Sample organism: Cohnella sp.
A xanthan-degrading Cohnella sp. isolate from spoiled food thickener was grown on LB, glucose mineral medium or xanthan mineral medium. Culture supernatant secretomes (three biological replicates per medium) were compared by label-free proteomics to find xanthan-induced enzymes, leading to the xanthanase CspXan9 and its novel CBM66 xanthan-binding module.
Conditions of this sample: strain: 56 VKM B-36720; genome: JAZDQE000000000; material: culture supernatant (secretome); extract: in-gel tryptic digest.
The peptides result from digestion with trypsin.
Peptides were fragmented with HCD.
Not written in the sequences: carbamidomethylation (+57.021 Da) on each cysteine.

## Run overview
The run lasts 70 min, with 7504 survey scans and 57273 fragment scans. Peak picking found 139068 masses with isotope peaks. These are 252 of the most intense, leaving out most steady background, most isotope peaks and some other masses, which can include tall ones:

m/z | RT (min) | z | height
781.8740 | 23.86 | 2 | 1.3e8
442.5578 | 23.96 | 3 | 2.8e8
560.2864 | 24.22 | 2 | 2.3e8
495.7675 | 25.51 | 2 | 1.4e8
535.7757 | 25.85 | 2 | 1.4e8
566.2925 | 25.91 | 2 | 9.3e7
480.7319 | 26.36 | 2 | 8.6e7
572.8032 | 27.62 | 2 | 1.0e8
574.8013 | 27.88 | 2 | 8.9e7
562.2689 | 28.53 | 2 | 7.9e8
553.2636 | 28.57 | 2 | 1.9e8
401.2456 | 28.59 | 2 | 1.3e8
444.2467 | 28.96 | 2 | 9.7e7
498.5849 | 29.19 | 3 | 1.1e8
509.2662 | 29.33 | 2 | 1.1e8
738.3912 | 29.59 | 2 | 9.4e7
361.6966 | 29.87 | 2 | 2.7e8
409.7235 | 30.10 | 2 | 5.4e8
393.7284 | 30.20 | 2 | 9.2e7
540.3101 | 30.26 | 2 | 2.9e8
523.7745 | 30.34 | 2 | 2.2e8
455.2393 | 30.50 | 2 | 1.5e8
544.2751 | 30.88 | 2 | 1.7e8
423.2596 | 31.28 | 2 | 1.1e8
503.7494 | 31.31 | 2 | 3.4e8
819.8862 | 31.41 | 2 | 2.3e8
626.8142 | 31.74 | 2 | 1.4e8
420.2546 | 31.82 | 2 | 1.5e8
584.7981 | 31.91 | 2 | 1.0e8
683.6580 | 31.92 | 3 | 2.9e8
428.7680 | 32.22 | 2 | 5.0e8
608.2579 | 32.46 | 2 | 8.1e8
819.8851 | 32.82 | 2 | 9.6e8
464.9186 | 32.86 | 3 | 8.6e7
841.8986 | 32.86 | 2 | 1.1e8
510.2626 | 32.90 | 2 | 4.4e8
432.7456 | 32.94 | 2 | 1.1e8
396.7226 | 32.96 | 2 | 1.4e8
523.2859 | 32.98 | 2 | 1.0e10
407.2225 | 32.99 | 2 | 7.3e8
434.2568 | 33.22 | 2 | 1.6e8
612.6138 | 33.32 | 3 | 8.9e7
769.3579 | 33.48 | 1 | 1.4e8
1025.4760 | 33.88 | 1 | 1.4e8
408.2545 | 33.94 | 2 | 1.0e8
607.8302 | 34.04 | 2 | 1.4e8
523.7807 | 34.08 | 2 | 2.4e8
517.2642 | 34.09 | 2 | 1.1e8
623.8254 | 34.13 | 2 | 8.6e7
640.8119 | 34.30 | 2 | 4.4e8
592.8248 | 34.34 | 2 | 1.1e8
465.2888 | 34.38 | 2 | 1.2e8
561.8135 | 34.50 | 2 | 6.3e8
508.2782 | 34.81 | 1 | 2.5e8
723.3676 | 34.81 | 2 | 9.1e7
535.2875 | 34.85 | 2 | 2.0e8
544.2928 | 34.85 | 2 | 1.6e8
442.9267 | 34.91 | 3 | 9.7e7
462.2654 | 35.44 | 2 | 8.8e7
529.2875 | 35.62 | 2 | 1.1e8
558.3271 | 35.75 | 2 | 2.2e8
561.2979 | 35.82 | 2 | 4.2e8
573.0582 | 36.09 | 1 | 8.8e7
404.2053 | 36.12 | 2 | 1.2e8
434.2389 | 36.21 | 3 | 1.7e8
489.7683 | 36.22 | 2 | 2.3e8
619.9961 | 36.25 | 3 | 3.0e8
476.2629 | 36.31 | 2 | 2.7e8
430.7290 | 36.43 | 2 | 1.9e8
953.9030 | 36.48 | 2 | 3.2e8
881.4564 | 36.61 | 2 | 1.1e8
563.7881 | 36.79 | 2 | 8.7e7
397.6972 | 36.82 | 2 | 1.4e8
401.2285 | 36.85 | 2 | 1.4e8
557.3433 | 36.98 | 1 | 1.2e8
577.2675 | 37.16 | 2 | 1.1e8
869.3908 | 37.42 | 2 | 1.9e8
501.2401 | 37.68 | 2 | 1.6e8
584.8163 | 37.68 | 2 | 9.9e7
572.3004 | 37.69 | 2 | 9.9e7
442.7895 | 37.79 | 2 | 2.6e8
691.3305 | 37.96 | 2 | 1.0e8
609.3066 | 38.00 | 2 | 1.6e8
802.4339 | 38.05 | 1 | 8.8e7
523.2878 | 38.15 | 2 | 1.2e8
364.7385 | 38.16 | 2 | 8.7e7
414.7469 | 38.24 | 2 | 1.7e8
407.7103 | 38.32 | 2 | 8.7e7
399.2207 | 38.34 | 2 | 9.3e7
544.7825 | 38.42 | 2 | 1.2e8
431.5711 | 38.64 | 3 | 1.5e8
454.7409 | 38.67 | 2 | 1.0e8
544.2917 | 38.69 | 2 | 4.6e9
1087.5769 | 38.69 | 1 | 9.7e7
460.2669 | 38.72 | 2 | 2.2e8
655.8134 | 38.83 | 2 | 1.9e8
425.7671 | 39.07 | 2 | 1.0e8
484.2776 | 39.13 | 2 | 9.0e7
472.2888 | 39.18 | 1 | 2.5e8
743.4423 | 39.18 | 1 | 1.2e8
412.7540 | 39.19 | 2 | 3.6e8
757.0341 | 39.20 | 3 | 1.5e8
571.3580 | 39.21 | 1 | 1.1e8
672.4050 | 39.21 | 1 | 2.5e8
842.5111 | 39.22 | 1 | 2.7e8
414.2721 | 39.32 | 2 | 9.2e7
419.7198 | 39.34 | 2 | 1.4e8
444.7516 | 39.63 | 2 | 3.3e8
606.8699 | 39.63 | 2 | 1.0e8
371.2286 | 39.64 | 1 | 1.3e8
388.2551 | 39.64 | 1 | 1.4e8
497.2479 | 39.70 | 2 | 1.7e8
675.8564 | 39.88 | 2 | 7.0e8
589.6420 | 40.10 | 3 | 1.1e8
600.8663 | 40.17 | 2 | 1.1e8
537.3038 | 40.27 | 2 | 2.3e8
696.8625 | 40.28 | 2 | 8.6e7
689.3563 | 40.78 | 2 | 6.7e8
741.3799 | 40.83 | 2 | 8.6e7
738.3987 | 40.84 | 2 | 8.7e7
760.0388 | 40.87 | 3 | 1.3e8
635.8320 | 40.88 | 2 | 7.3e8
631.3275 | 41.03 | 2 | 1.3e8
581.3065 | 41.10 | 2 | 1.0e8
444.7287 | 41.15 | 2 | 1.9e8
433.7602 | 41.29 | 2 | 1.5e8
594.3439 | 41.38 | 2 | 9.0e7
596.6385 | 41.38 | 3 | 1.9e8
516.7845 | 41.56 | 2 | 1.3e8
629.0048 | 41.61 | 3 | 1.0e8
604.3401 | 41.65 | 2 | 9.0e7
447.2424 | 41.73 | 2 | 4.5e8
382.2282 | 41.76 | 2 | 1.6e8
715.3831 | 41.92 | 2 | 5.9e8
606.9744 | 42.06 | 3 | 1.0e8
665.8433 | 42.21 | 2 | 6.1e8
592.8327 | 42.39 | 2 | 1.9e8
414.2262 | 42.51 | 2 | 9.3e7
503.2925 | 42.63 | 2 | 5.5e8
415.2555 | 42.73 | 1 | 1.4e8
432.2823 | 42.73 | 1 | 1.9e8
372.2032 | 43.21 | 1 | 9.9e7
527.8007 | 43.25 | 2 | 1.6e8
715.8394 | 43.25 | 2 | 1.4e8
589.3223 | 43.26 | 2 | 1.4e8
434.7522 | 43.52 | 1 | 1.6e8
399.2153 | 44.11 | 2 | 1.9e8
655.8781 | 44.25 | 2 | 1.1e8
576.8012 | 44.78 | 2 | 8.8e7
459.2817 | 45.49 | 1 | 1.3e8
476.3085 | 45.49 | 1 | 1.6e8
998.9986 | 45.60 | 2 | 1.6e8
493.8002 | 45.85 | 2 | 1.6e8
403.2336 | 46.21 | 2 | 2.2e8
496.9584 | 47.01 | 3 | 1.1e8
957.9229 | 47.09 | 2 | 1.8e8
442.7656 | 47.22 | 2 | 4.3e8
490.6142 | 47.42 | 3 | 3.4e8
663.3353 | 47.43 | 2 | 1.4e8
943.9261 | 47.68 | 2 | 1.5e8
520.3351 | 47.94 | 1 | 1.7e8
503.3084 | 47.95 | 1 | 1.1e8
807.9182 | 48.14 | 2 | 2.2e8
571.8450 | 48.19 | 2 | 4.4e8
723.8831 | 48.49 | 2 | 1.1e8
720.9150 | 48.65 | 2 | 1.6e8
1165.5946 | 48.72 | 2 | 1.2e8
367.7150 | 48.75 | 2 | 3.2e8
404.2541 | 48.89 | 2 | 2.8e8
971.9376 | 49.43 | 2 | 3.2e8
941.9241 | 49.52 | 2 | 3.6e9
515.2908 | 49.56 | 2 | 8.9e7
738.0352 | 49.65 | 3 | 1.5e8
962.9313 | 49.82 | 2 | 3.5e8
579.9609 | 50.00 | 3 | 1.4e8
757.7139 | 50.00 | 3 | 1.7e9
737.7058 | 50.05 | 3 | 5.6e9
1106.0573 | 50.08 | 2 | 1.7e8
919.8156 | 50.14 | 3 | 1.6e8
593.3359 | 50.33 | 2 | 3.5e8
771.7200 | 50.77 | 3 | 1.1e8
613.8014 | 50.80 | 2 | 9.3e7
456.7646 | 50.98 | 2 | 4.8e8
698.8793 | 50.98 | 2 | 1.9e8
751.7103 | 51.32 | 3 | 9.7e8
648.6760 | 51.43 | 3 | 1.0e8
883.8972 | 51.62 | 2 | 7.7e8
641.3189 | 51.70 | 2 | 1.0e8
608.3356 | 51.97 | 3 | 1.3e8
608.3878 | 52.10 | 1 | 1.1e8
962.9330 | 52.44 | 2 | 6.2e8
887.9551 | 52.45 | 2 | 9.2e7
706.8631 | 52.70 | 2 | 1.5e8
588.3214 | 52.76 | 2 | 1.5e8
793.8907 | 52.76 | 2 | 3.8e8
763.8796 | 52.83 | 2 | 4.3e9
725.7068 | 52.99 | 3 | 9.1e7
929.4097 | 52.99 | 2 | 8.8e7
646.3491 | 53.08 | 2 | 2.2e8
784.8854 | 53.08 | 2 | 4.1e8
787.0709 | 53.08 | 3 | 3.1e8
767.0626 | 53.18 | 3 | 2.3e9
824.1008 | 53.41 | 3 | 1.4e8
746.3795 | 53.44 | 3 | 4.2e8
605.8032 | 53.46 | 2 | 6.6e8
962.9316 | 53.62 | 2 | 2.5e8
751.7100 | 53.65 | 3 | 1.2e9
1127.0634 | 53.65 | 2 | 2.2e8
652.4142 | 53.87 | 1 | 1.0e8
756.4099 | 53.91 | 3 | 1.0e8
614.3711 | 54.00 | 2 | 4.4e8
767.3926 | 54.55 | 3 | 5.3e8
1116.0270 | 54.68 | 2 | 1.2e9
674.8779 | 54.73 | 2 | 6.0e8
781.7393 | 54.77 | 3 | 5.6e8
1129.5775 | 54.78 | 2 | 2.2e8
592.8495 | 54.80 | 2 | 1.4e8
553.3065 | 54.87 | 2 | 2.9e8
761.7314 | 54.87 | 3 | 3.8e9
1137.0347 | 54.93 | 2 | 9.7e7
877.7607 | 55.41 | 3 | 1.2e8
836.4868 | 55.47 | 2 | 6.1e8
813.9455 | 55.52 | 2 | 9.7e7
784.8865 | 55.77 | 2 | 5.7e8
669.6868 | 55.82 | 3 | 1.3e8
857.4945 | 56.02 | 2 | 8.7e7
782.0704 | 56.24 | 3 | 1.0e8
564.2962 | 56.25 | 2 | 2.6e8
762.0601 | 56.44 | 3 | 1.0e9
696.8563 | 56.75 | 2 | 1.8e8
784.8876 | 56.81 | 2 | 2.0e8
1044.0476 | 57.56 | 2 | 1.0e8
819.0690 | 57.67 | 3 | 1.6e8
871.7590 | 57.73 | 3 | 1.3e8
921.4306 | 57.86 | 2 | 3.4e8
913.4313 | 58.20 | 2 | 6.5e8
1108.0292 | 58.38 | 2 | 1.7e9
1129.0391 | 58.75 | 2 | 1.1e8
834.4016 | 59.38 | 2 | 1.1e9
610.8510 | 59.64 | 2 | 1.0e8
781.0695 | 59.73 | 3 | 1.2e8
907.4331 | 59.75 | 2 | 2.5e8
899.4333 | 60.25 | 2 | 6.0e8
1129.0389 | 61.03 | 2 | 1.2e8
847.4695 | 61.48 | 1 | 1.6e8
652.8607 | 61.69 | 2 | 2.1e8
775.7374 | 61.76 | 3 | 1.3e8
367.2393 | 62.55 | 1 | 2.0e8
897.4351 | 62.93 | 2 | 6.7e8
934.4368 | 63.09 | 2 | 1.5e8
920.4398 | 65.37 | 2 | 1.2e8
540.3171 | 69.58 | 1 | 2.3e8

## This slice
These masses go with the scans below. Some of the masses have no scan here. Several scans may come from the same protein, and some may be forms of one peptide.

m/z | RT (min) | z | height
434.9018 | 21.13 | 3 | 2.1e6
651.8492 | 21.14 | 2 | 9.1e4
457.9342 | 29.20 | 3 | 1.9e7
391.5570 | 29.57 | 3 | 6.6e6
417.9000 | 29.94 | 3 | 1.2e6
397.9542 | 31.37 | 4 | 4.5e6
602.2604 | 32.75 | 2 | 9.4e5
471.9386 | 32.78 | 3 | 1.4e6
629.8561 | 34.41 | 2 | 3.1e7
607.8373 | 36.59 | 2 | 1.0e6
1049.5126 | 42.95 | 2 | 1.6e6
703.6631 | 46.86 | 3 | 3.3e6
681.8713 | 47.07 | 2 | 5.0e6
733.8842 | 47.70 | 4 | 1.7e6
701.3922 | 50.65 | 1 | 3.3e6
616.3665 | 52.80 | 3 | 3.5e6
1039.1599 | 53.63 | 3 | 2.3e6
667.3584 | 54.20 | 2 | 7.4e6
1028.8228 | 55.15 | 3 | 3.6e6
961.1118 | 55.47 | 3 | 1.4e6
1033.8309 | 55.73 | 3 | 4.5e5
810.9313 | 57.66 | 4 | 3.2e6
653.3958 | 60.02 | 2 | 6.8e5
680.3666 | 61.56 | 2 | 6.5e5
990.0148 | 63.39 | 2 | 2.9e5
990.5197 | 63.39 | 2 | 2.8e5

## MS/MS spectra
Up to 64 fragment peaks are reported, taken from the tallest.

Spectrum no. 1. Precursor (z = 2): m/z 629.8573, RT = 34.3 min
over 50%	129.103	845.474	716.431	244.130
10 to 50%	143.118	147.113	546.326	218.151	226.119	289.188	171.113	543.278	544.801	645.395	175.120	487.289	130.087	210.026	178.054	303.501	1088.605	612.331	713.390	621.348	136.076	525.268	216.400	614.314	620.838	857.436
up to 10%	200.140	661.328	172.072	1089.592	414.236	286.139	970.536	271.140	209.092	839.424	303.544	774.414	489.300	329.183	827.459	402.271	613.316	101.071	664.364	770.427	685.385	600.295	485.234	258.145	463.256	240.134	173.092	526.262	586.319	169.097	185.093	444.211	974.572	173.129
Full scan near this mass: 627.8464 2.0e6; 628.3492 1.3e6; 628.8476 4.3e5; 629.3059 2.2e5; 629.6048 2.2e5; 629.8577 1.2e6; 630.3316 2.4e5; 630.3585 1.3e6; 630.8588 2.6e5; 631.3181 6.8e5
What each peak is: y1 (147.113), y2 (218.151), y6 (645.395), y7 (716.431), y8 (845.474), y10 (1088.605), y10++ (544.801), b2 (171.113), b4 (414.236), b5 (543.278), b6 (614.314), y1-H2O (129.103), y1-NH3 (130.087), y2-H2O (200.140), y8-H2O (827.459), b5-H2O (525.268), a2 (143.118), a6 (586.319), p-NH3++ (621.348), int(KD) (244.130), int(AKDE) (444.211)
Interpretation: VAKDEAD(me)AVKAK
Conf.: 55%
Other possibilities: VADKEADAVK(me)AK (prob. 20%); VAKDEADAVK(me)AK (prob. 15%)

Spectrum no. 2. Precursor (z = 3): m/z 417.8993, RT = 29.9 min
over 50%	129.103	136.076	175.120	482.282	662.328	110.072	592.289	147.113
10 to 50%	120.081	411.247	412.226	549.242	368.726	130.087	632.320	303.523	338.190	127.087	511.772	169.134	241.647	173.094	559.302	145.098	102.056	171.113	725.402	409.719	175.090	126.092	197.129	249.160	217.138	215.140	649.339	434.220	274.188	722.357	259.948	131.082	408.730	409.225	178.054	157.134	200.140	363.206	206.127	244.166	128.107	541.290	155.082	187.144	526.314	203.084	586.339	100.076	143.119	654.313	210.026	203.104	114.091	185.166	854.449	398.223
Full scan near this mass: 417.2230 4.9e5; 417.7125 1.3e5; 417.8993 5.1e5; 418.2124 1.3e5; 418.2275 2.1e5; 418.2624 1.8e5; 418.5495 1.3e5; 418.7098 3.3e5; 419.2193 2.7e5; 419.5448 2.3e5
What each peak is: no ion series assigned
Interpretation: no reliable match

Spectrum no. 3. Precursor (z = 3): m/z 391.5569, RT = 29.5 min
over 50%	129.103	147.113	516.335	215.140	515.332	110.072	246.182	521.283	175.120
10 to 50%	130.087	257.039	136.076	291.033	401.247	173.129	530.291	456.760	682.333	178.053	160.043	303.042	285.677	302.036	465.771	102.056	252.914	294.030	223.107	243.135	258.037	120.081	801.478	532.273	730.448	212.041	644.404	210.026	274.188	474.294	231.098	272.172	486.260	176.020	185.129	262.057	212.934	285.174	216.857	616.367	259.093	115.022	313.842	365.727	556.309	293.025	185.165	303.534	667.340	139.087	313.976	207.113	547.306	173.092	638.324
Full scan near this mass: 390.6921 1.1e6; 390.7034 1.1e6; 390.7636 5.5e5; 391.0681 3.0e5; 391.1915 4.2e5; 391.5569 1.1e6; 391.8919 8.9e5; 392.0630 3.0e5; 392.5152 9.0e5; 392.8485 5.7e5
What each peak is: y1 (147.113), y2 (246.182), y4 (474.294), y7 (730.448), y7++ (365.727), y8 (801.478), y8++ (401.247), y9++ (465.771), y10++ (530.291), b2 (243.135), y1-H2O (129.103), y1-NH3 (130.087), y9-H2O++ (456.760), y10-H2O++ (521.283), a2 (215.140), immonium E (102.056)
Interpretation: LEEAGAKVEVK
Conf.: 99%

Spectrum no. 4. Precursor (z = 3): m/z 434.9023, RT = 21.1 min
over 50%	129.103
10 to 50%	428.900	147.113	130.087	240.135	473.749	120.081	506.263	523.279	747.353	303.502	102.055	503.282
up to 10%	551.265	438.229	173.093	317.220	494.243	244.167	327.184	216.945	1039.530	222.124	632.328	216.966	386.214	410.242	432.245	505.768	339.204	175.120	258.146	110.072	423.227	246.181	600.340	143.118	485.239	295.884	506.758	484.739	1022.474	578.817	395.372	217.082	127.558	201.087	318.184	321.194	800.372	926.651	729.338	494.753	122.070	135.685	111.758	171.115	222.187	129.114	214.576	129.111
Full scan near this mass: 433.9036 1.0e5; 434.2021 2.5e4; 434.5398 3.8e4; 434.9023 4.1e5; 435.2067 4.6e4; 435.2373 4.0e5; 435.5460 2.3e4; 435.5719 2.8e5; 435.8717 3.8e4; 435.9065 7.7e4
What each peak is: y1 (147.113), y2 (246.181), y3 (317.220), y4 (432.245), y5 (503.282), y6 (632.328), y7 (747.353), y8++ (438.229), y9++ (473.749), y10++ (523.279), b2 (258.146), y1-H2O (129.103), y1-NH3 (130.087), y7-H2O (729.338), y11-NH3++ (578.817), b2-H2O (240.135), b3-H2O (339.204), b4-H2O (410.242), b6-H2O++ (327.184), b9-H2O++ (484.739), b9-NH3++ (485.239), a1 (102.055), p-H2O+++ (428.900), int(VA-CO) (143.118), int(VA) (171.115), int(EA-CO) (173.093), int(EA) (201.087)
Interpretation: EKVAKDEADAVK
Conf.: 99%

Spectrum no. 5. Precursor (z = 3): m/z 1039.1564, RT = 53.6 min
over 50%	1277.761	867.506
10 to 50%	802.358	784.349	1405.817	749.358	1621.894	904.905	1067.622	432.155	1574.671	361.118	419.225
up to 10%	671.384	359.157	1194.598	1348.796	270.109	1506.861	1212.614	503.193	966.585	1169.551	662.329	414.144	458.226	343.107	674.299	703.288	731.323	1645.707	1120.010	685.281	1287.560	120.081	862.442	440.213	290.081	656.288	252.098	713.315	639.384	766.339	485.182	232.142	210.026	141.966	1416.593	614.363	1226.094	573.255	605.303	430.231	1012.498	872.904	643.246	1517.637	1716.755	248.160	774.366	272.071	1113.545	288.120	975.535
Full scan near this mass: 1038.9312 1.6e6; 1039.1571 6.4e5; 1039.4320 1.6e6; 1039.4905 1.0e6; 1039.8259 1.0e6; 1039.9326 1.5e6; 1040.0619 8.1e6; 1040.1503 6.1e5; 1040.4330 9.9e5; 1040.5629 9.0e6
What each peak is: no ion series assigned
Interpretation: no reliable match

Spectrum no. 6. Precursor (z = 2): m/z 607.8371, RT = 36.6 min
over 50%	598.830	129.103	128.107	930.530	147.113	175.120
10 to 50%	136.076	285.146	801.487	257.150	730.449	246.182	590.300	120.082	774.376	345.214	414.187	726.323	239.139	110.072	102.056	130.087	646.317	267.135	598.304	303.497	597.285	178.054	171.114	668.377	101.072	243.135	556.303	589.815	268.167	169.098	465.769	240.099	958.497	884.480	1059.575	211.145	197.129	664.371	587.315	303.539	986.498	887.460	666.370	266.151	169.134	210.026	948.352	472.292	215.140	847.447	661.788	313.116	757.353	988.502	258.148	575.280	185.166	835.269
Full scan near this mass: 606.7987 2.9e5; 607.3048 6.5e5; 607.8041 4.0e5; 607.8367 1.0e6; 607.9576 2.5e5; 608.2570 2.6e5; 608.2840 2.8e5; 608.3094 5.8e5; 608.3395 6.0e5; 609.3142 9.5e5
Compared with scan 3, this peptide measures about 42.01 Da heavier. The peaks in common include that scan's y1, y2, y7, y8 and y9++. Shifted by that mass: that scan's b2 to 285.146.
What each peak is: y1 (147.113), y2 (246.182), y7 (730.449), y8 (801.487), y9 (930.530), y9++ (465.769), y10 (1059.575), b2 (285.146), b3 (414.187), y1-H2O (129.103), y1-NH3 (130.087), b2-H2O (267.135), a1 (128.107), a2 (257.150), p-H2O++ (598.830), immonium E (102.056)
Interpretation: (ac)-LEEAGAKVEVK
Conf.: 80%
Other possibilities: other (prob. 20%)

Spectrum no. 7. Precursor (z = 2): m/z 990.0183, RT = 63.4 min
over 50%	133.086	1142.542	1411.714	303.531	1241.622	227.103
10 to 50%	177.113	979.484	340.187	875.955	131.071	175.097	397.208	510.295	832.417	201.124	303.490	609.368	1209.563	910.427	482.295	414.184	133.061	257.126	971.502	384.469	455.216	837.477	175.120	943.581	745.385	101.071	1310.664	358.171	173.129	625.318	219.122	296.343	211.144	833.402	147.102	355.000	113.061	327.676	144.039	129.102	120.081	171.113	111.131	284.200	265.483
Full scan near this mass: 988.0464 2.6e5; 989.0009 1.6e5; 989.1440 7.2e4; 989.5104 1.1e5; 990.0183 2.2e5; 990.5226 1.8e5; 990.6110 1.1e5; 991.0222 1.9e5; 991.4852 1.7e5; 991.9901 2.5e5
What each peak is: y1 (175.120), y6 (745.385), y7 (832.417), y8 (979.484), y9 (1142.542), y10 (1241.622), y12 (1411.714), y15++ (875.955), b4 (455.216), b6 (625.318), b8 (837.477), a2 (201.124), int(IGL) (284.200), int(IPE) (340.187), int(PEIG) (397.208), int(PEIGL) (510.295), immonium Q (101.071), immonium F (120.081)
Interpretation: DIPEIGLVYFSEQDVVR
Conf.: 99%

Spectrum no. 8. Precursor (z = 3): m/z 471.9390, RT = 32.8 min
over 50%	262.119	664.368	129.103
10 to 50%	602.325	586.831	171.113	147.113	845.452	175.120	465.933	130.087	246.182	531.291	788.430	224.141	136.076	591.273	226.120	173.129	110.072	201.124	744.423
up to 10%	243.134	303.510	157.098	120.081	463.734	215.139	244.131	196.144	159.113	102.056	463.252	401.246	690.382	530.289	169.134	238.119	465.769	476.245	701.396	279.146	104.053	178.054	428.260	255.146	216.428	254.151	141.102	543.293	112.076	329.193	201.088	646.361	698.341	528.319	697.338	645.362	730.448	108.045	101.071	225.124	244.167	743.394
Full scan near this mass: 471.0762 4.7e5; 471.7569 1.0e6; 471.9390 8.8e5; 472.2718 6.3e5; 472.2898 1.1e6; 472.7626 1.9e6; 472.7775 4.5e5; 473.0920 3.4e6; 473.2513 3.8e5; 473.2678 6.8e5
Compared with scan 3, the neutral mass is about 241.15 Da heavier. The peaks in common include that scan's y1, y2, y7, y8++, y9++ and y10++.
What each peak is: y1 (147.113), y2 (246.182), y7 (730.448), y8++ (401.246), y9++ (465.769), y10++ (530.289), y11++ (586.831), y1-H2O (129.103), y1-NH3 (130.087), b2-H2O (224.141), b2-NH3 (225.124), p-H2O+++ (465.933), immonium E (102.056)
Interpretation: (ac)-AKLEEAGAKVEVK
Conf.: 85%
Other possibilities: other (prob. 15%)

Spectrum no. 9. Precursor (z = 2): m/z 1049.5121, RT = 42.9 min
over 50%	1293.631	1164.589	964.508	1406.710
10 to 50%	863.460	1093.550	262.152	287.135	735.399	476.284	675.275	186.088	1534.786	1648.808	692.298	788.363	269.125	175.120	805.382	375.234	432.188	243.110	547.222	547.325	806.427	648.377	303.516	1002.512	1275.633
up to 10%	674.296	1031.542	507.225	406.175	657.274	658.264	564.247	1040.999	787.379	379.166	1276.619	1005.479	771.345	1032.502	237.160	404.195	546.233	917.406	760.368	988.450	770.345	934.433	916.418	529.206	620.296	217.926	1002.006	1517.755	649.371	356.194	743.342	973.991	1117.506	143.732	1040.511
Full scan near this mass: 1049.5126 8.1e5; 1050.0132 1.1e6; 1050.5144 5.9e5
What each peak is: y1 (175.120), y2 (262.152), y3 (375.234), y4 (476.284), y5 (547.325), y6 (648.377), y7 (735.399), y8 (806.427), y9 (863.460), y10 (964.508), y11 (1093.550), y12 (1164.589), y13 (1293.631), y14 (1406.710), y15 (1534.786), y16 (1648.808), b2 (186.088), b3 (287.135), b5 (564.247), b6 (692.298), b7 (805.382), b8 (934.433), b9 (1005.479), y13-H2O (1275.633), y13-NH3 (1276.619), y15-NH3 (1517.755), b3-H2O (269.125), b4-H2O (432.188), b5-H2O (546.233), b5-NH3 (547.222), b6-H2O (674.296), b6-NH3 (675.275), b7-H2O (787.379), b7-NH3 (788.363), b8-H2O (916.418), b8-NH3 (917.406), b9-NH3 (988.450), p-H2O++ (1040.511), p-NH3++ (1040.999), int(NQ) (243.110), int(NQI) (356.194), int(YNQ) (406.175)
Interpretation: GQTYNQIEAETGASTATISR
Conf.: 99%

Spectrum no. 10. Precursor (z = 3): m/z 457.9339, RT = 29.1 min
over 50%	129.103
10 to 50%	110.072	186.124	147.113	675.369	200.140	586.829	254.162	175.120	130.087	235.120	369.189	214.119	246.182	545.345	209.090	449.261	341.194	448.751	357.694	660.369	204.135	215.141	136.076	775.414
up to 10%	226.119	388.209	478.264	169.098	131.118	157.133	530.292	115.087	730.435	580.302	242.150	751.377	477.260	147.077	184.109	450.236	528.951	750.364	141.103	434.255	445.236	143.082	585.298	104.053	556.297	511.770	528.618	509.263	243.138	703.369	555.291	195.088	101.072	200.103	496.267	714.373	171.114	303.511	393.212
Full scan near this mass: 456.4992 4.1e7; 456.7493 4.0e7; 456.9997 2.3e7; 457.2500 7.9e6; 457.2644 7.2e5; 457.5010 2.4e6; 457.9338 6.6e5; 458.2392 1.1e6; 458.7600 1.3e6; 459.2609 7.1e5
Against scan 8, this peptide measures about 42.02 Da lighter. The peaks in common include that scan's y1, y2, y10++ and y11++.
What each peak is: y1 (147.113), y2 (246.182), y10++ (530.292), y11++ (586.829), y12+++ (434.255), b2 (200.140), y1-H2O (129.103), y1-NH3 (130.087), b11-NH3++ (555.291)
Interpretation: AKLEEAGAKVEVK
Conf.: 90%

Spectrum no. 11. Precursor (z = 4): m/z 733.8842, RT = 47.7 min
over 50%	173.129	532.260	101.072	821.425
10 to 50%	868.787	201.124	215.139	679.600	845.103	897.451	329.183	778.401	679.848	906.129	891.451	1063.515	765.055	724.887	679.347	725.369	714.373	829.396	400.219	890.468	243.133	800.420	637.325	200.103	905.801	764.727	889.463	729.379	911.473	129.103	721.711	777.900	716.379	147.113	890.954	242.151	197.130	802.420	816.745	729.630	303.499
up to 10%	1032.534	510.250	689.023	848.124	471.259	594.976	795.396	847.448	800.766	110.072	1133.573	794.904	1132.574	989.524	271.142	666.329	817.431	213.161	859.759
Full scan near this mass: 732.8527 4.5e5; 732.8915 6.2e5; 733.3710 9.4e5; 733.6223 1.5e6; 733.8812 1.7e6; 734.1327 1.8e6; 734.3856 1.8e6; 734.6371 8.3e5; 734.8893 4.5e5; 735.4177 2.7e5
What each peak is: y1 (147.113), y6 (714.373), y7 (829.396), y9 (1063.515), y9++ (532.260), y11++ (637.325), y14++ (794.904), y18++ (1032.534), y19+++ (721.711), y20+++ (764.727), y21+++ (802.420), y22+++ (821.425), y23+++ (845.103), y24+++ (868.787), y25+++ (911.473), b2 (201.124), b3 (329.183), b4 (400.219), b5 (471.259), y1-H2O (129.103), y12-NH3++ (679.347), a2 (173.129), p-H2O++++ (729.379), p-NH3++++ (729.630), int(QA) (200.103), int(LE-CO) (215.139), int(LQ) (242.151), int(LE) (243.133), int(QAA) (271.142), immonium Q (101.072), immonium H (110.072), y12-NH3++ isotope (679.848), y20+++ isotope (765.055)
Interpretation: SLQAAGLEVSM(ox)IKDVTPIPHN(deam)GCRPPK
Conf.: 98%

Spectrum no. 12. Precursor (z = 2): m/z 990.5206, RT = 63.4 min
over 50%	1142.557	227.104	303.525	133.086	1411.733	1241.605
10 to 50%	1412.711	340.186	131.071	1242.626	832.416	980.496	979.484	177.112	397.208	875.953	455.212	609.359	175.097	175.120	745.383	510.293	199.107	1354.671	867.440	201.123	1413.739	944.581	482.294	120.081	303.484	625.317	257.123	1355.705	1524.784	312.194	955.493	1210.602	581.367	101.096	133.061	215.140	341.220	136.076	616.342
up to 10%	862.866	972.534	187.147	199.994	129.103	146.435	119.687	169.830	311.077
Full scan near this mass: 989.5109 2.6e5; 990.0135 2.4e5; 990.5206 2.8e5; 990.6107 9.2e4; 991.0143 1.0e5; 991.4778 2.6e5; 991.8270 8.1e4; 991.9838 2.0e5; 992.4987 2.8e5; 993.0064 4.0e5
What each peak is: y1 (175.120), y5 (616.342), y6 (745.383), y7 (832.416), y8 (979.484), y9 (1142.557), y10 (1241.605), y12 (1411.733), y13 (1524.784), y15++ (875.953), b4 (455.212), b6 (625.317), y15-NH3++ (867.440), a2 (201.123), int(IPE) (340.186), int(PEIG) (397.208), int(PEIGL) (510.293), int(PEIGLV) (609.359), immonium F (120.081), immonium Y (136.076), y8 isotope (980.496)
Interpretation: DIPEIGLVYFSEQDVVR with an M+1 precursor
Conf.: 99%

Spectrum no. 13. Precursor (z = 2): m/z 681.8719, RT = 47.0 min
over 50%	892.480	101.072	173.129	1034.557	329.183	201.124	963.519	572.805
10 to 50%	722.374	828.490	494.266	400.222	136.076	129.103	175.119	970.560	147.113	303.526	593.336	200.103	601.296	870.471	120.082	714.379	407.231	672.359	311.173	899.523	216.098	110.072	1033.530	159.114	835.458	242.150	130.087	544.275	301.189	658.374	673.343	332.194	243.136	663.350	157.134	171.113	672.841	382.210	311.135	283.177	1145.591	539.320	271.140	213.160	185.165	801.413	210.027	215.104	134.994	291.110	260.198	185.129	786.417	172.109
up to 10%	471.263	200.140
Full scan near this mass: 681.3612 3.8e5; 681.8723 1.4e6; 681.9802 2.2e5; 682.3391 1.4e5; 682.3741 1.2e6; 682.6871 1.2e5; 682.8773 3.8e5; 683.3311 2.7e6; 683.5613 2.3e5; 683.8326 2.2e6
Compared with scan 11, this peptide measures about 1569.78 Da lighter. Recurring here: that scan's b2, b3, b4, b5 and y1.
What each peak is: y1 (147.113), y2 (260.198), y3 (407.231), y4 (494.266), y5 (593.336), y6 (722.374), y7 (835.458), y8 (892.480), y9 (963.519), y10 (1034.557), b2 (201.124), b3 (329.183), b4 (400.222), b5 (471.263), y1-H2O (129.103), y1-NH3 (130.087), y6-CH4SO (658.374), y9-CH4SO (899.523), y10-CH4SO (970.560), y11-NH3 (1145.591), y11-H2O++ (572.805), b3-H2O (311.173), b4-H2O (382.210), a2 (173.129), a3 (301.189), int(GL) (171.113), int(QA-CO) (172.109), int(QA) (200.103), int(LQ) (242.150), int(LE) (243.136), int(QAA) (271.140), immonium Q (101.072)
Interpretation: SLQAAGLEVSM(ox)IK
Conf.: 99%

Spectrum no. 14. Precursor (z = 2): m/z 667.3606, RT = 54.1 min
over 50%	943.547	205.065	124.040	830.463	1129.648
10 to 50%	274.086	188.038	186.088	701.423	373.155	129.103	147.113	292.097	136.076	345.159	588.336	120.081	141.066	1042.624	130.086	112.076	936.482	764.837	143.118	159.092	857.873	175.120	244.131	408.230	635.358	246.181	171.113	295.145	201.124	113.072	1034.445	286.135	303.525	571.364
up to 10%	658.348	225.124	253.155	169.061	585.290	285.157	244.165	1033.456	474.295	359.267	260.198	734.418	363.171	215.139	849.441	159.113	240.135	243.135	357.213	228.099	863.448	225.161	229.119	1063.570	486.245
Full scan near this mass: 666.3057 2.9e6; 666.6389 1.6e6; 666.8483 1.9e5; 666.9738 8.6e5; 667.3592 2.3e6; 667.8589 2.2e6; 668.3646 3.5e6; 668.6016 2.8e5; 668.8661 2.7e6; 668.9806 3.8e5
What each peak is: y1 (147.113), y2 (246.181), y3 (359.267), y4 (474.295), y5 (588.336), y6 (701.423), y7 (830.463), y8 (943.547), y9 (1042.624), y10 (1129.648), b2 (205.065), b3 (292.097), y1-H2O (129.103), y1-NH3 (130.086), b2-CH4SO (141.066), b3-CH4SO (228.099), b3-H2O (274.086), b4-H2O (373.155), p-CH4SO++ (635.358), p-H2O++ (658.348), int(DL-CO) (201.124), int(LE-CO) (215.139), int(LE-H2O) (225.124), int(DL) (229.119), int(LE) (243.135)
Interpretation: GM(ox)SVLELNDLVK
Conf.: 99%

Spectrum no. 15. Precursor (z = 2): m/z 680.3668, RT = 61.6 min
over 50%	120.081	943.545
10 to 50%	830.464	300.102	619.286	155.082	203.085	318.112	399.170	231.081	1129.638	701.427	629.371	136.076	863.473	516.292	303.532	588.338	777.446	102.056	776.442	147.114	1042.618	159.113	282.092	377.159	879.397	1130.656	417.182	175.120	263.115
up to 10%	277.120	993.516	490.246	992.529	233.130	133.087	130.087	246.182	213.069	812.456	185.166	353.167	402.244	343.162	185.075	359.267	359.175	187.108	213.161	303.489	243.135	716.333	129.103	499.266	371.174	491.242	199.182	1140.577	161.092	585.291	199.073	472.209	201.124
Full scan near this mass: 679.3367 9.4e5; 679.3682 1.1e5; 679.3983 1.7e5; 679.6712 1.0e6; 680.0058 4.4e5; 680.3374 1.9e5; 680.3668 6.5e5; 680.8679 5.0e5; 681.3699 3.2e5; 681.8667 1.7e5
Relative to scan 14, this peptide measures about 26.01 Da heavier. The peaks in common include scan 14's y1, y2, y3, y5, y6, y7, y8 and y9. Moved by the same mass: that scan's b2 to 231.081, b3 to 318.112.
What each peak is: y1 (147.114), y2 (246.182), y3 (359.267), y5 (588.338), y6 (701.427), y7 (830.464), y8 (943.545), y9 (1042.618), b2 (231.081), b3 (318.112), b4 (417.182), y1-H2O (129.103), y1-NH3 (130.087), y7-H2O (812.456), b2-H2O (213.069), b3-H2O (300.102), b4-H2O (399.170), a2 (203.085), int(SV-CO) (159.113), int(VL-CO) (185.166), int(SV) (187.108), int(VL) (213.161), int(LE) (243.135), int(LND) (343.162), int(ELND) (472.209), immonium E (102.056)
Interpretation: (+26)-GM(ox)SVLELNDLVK
Conf.: 85%
Other possibilities: other (prob. 15%)

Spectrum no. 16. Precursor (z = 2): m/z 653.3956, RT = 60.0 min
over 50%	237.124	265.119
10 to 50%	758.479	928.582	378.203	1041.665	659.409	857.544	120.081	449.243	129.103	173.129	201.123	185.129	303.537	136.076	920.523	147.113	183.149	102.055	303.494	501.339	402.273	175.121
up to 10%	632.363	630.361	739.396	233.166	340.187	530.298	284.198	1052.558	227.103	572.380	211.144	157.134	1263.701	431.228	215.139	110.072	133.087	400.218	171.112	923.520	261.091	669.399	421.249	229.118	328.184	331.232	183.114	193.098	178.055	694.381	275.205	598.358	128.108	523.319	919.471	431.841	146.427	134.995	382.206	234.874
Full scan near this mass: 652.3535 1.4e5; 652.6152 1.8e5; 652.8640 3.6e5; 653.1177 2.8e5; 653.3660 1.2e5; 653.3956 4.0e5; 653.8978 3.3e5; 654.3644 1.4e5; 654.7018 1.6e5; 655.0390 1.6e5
What each peak is: y1 (147.113), y3 (331.232), y4 (402.273), y5 (501.339), y6 (572.380), y7 (659.409), y8 (758.479), y9 (857.544), y10 (928.582), y11 (1041.665), b2 (265.119), b3 (378.203), b4 (449.243), y1-H2O (129.103), b4-H2O (431.228), b5-H2O (530.298), a2 (237.124), a4 (421.249), int(LA-CO) (157.134), int(AV) (171.112), int(LA) (185.129), int(LAV) (284.198), immonium Y (136.076)
Interpretation: TYLAVVSAVAALK
Conf.: 99%

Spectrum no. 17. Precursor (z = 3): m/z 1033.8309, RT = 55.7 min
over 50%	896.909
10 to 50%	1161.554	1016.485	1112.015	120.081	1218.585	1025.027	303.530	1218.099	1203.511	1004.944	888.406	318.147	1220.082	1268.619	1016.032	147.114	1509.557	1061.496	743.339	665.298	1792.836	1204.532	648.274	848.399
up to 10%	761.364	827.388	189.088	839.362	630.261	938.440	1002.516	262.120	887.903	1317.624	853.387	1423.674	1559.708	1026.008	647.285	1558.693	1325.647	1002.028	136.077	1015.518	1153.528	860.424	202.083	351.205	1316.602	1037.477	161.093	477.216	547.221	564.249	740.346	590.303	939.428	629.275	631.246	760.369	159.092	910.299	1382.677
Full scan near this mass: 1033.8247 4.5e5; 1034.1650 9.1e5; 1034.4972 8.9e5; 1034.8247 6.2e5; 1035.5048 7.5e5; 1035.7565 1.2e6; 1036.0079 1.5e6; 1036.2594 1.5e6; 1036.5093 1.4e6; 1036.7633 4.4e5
What each peak is: y1 (147.114), y3 (351.205), y7 (740.346), y8 (827.388), y11 (1203.511), y12 (1316.602), y15 (1558.693), y17 (1792.836), y17++ (896.909), y19++ (1004.944), y20++ (1061.496), y21++ (1112.015), y22++ (1161.554), y23++ (1218.099), y24++ (1268.619), y25++ (1325.647), y26++ (1382.677), b2 (189.088), b5 (564.249), b6 (665.298), y16-H2O++ (839.362), y17-H2O++ (887.903), y17-NH3++ (888.406), b3-H2O (318.147), b5-NH3 (547.221), b6-H2O (647.285), b6-NH3 (648.274), b7-H2O (760.369), b7-NH3 (761.364), b8-NH3 (860.424), b16-NH3++ (848.399), a2 (161.093), int(FN) (262.120), int(TFNN) (477.216), immonium F (120.081), immonium W (159.092), y15 isotope (1559.708)
Interpretation: STFNNTIVTITDPHGNAISW(diox)ASSGNMGFK
Conf.: 85%
Other possibilities: other (prob. 15%)

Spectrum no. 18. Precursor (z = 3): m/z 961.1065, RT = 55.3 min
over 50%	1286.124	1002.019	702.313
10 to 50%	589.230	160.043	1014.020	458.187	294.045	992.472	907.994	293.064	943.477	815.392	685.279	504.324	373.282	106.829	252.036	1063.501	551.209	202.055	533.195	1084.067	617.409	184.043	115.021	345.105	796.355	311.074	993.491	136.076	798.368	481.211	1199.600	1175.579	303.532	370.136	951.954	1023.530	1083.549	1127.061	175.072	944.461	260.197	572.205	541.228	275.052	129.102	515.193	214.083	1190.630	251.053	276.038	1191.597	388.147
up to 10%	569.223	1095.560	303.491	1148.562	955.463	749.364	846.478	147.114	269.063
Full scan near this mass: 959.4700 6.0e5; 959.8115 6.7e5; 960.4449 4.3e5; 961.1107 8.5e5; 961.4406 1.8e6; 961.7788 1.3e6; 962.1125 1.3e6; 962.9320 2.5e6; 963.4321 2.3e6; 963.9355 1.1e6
What each peak is: no ion series assigned
Interpretation: no peptide assigned

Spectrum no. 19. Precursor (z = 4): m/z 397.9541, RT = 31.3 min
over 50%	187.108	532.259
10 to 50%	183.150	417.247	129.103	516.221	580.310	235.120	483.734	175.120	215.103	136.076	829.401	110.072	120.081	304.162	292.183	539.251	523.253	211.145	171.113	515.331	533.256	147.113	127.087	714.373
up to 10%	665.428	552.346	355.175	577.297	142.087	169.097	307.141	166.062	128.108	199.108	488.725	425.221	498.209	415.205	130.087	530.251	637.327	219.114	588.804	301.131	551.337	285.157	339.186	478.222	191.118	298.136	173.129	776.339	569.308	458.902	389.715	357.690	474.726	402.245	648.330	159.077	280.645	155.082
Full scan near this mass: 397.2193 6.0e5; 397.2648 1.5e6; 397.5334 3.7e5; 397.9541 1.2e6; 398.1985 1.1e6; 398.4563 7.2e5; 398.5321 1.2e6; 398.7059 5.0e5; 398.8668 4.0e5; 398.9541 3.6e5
Against scan 11, this peptide measures about 1343.72 Da lighter. Recurring here: scan 11's y1, y6, y7, y9++ and y11++.
What each peak is: y1 (147.113), y3++ (171.113), y6 (714.373), y6++ (357.690), y7 (829.401), y7++ (415.205), y8++ (483.734), y9++ (532.259), y9+++ (355.175), y10++ (588.804), y11++ (637.327), y11+++ (425.221), y12+++ (458.902), b2 (215.103), y1-H2O (129.103), y1-NH3 (130.087), a2 (187.108), immonium H (110.072)
Interpretation: DVTPIPHN(deam)GCRPPK
Conf.: 99%

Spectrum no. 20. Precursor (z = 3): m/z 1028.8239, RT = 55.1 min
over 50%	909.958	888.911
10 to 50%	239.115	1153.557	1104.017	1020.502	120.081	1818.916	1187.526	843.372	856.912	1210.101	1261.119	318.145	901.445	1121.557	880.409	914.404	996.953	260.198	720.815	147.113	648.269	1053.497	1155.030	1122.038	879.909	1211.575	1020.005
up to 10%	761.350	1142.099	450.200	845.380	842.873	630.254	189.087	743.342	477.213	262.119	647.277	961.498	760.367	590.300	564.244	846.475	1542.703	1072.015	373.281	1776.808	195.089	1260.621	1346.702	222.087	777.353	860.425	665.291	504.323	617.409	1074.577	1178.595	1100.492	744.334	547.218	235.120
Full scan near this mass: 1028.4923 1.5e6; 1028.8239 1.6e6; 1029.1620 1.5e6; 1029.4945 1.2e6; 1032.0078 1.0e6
What each peak is: y1 (147.113), y8 (843.372), y9 (914.404), y10 (1100.492), y11 (1187.526), y14++ (743.342), y15 (1542.703), y17 (1776.808), y17++ (888.911), y19++ (996.953), y20++ (1053.497), y21++ (1104.017), y22++ (1153.557), y23++ (1210.101), y24++ (1260.621), b2 (189.087), b4 (450.200), b5 (564.244), b6 (665.291), b16++ (856.912), y17-H2O++ (879.909), y17-NH3++ (880.409), y21-CH4SO++ (1072.015), y22-CH4SO++ (1121.557), b3-H2O (318.145), b5-NH3 (547.218), b6-H2O (647.277), b6-NH3 (648.269), b7-H2O (760.367), b7-NH3 (761.350), b8-NH3 (860.425), int(HG) (195.089), int(PH) (235.120), int(FN) (262.119), int(TFNN) (477.213), immonium F (120.081), y24++ isotope (1261.119)
Interpretation: STFNNTIVTITDPHGNAISWASSGNM(ox)GFK with an M+1 precursor
Conf.: 99%

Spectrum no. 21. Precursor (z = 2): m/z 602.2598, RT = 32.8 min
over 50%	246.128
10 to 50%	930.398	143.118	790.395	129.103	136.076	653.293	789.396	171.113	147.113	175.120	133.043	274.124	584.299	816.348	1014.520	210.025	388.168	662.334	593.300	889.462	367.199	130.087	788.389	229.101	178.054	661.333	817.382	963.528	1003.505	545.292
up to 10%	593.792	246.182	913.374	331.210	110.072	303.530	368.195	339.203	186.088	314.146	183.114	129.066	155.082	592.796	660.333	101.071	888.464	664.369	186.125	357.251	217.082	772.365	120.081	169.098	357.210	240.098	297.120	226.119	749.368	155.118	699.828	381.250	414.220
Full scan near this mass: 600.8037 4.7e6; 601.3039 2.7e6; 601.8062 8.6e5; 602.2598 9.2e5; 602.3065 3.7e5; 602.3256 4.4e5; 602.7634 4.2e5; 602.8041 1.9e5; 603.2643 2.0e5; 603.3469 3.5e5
What each peak is: y1 (147.113), y3 (367.199), y6 (653.293), y7 (816.348), y8 (930.398), b2 (274.124), b3 (388.168), y1-H2O (129.103), y1-NH3 (130.087), y8-NH3 (913.374), a1 (133.043), a2 (246.128), immonium Y (136.076)
Interpretation: CLNYGNDGYK
Conf.: 99%

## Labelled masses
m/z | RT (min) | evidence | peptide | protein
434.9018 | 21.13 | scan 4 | EKVAKDEADAVK | rplL
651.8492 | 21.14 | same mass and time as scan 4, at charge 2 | EKVAKDEADAVK | rplL
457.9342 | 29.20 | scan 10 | AKLEEAGAKVEVK | rplL
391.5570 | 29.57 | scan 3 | LEEAGAKVEVK | rplL
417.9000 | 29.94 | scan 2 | unknown | -
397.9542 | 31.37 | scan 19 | DVTPIPHN(deam)GCRPPK | rpsK
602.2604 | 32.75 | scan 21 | CLNYGNDGYK | YerC/YecD family TrpR-related protein (A0ABT6TMM9)
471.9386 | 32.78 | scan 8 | (ac)-AKLEEAGAKVEVK | rplL
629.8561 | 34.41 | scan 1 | VAKDEAD(me)AVKAK (uncertain) | rplL, if the peptide is right
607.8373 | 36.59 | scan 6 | (ac)-LEEAGAKVEVK (uncertain) | rplL, if the peptide is right
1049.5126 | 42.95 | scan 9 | GQTYNQIEAETGASTATISR | YerC/YecD family TrpR-related protein (A0ABT6TMM9)
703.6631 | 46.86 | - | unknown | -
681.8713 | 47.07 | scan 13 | SLQAAGLEVSM(ox)IK | rpsK
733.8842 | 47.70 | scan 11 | SLQAAGLEVSM(ox)IKDVTPIPHN(deam)GCRPPK | rpsK
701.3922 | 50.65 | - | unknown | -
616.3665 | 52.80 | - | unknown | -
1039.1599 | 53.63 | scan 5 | unknown | -
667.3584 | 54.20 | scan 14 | GM(ox)SVLELNDLVK | rplL
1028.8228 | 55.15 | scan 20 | STFNNTIVTITDPHGNAISWASSGNM(ox)GFK with an M+1 precursor | rpsK
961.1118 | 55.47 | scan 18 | unknown | -
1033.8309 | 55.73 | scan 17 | STFNNTIVTITDPHGNAISW(diox)ASSGNMGFK | rpsK
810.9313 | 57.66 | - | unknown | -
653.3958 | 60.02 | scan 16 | TYLAVVSAVAALK | PhoH-like protein (A0ABT6TIS9)
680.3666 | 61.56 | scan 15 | (+26)-GM(ox)SVLELNDLVK | rplL
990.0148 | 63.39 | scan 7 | DIPEIGLVYFSEQDVVR | PhoH-like protein (A0ABT6TIS9)
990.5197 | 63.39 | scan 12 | DIPEIGLVYFSEQDVVR with an M+1 precursor | PhoH-like protein (A0ABT6TIS9)

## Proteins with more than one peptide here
- Scans 3, 4, 8, 10, 14 and 15: 4 peptides of Large ribosomal subunit protein bL12 (rplL, A0ABT6T9W8, Cohnella hashimotonis). These scans cover residues 12-23 and 95-119 of its 119 residues. Scans 1 and 6 may belong here too.
- Scans 7, 12 and 16: 2 peptides of PhoH-like protein (KB449_16705, A0ABT6TIS9, Cohnella hashimotonis). These scans cover residues 144-156 and 288-304 of its 323 residues.
- Scans 9 and 21: 2 peptides of YerC/YecD family TrpR-related protein (KB449_24375, A0ABT6TMM9, Cohnella hashimotonis). These scans cover residues 56-75 and 79-88 of its 113 residues.
- Scans 11, 13, 17, 19 and 20: 4 peptides of Small ribosomal subunit protein uS11 (rpsK, A0ABT6T9C1, Cohnella hashimotonis). These scans cover residues 28-56 and 102-128 of its 132 residues.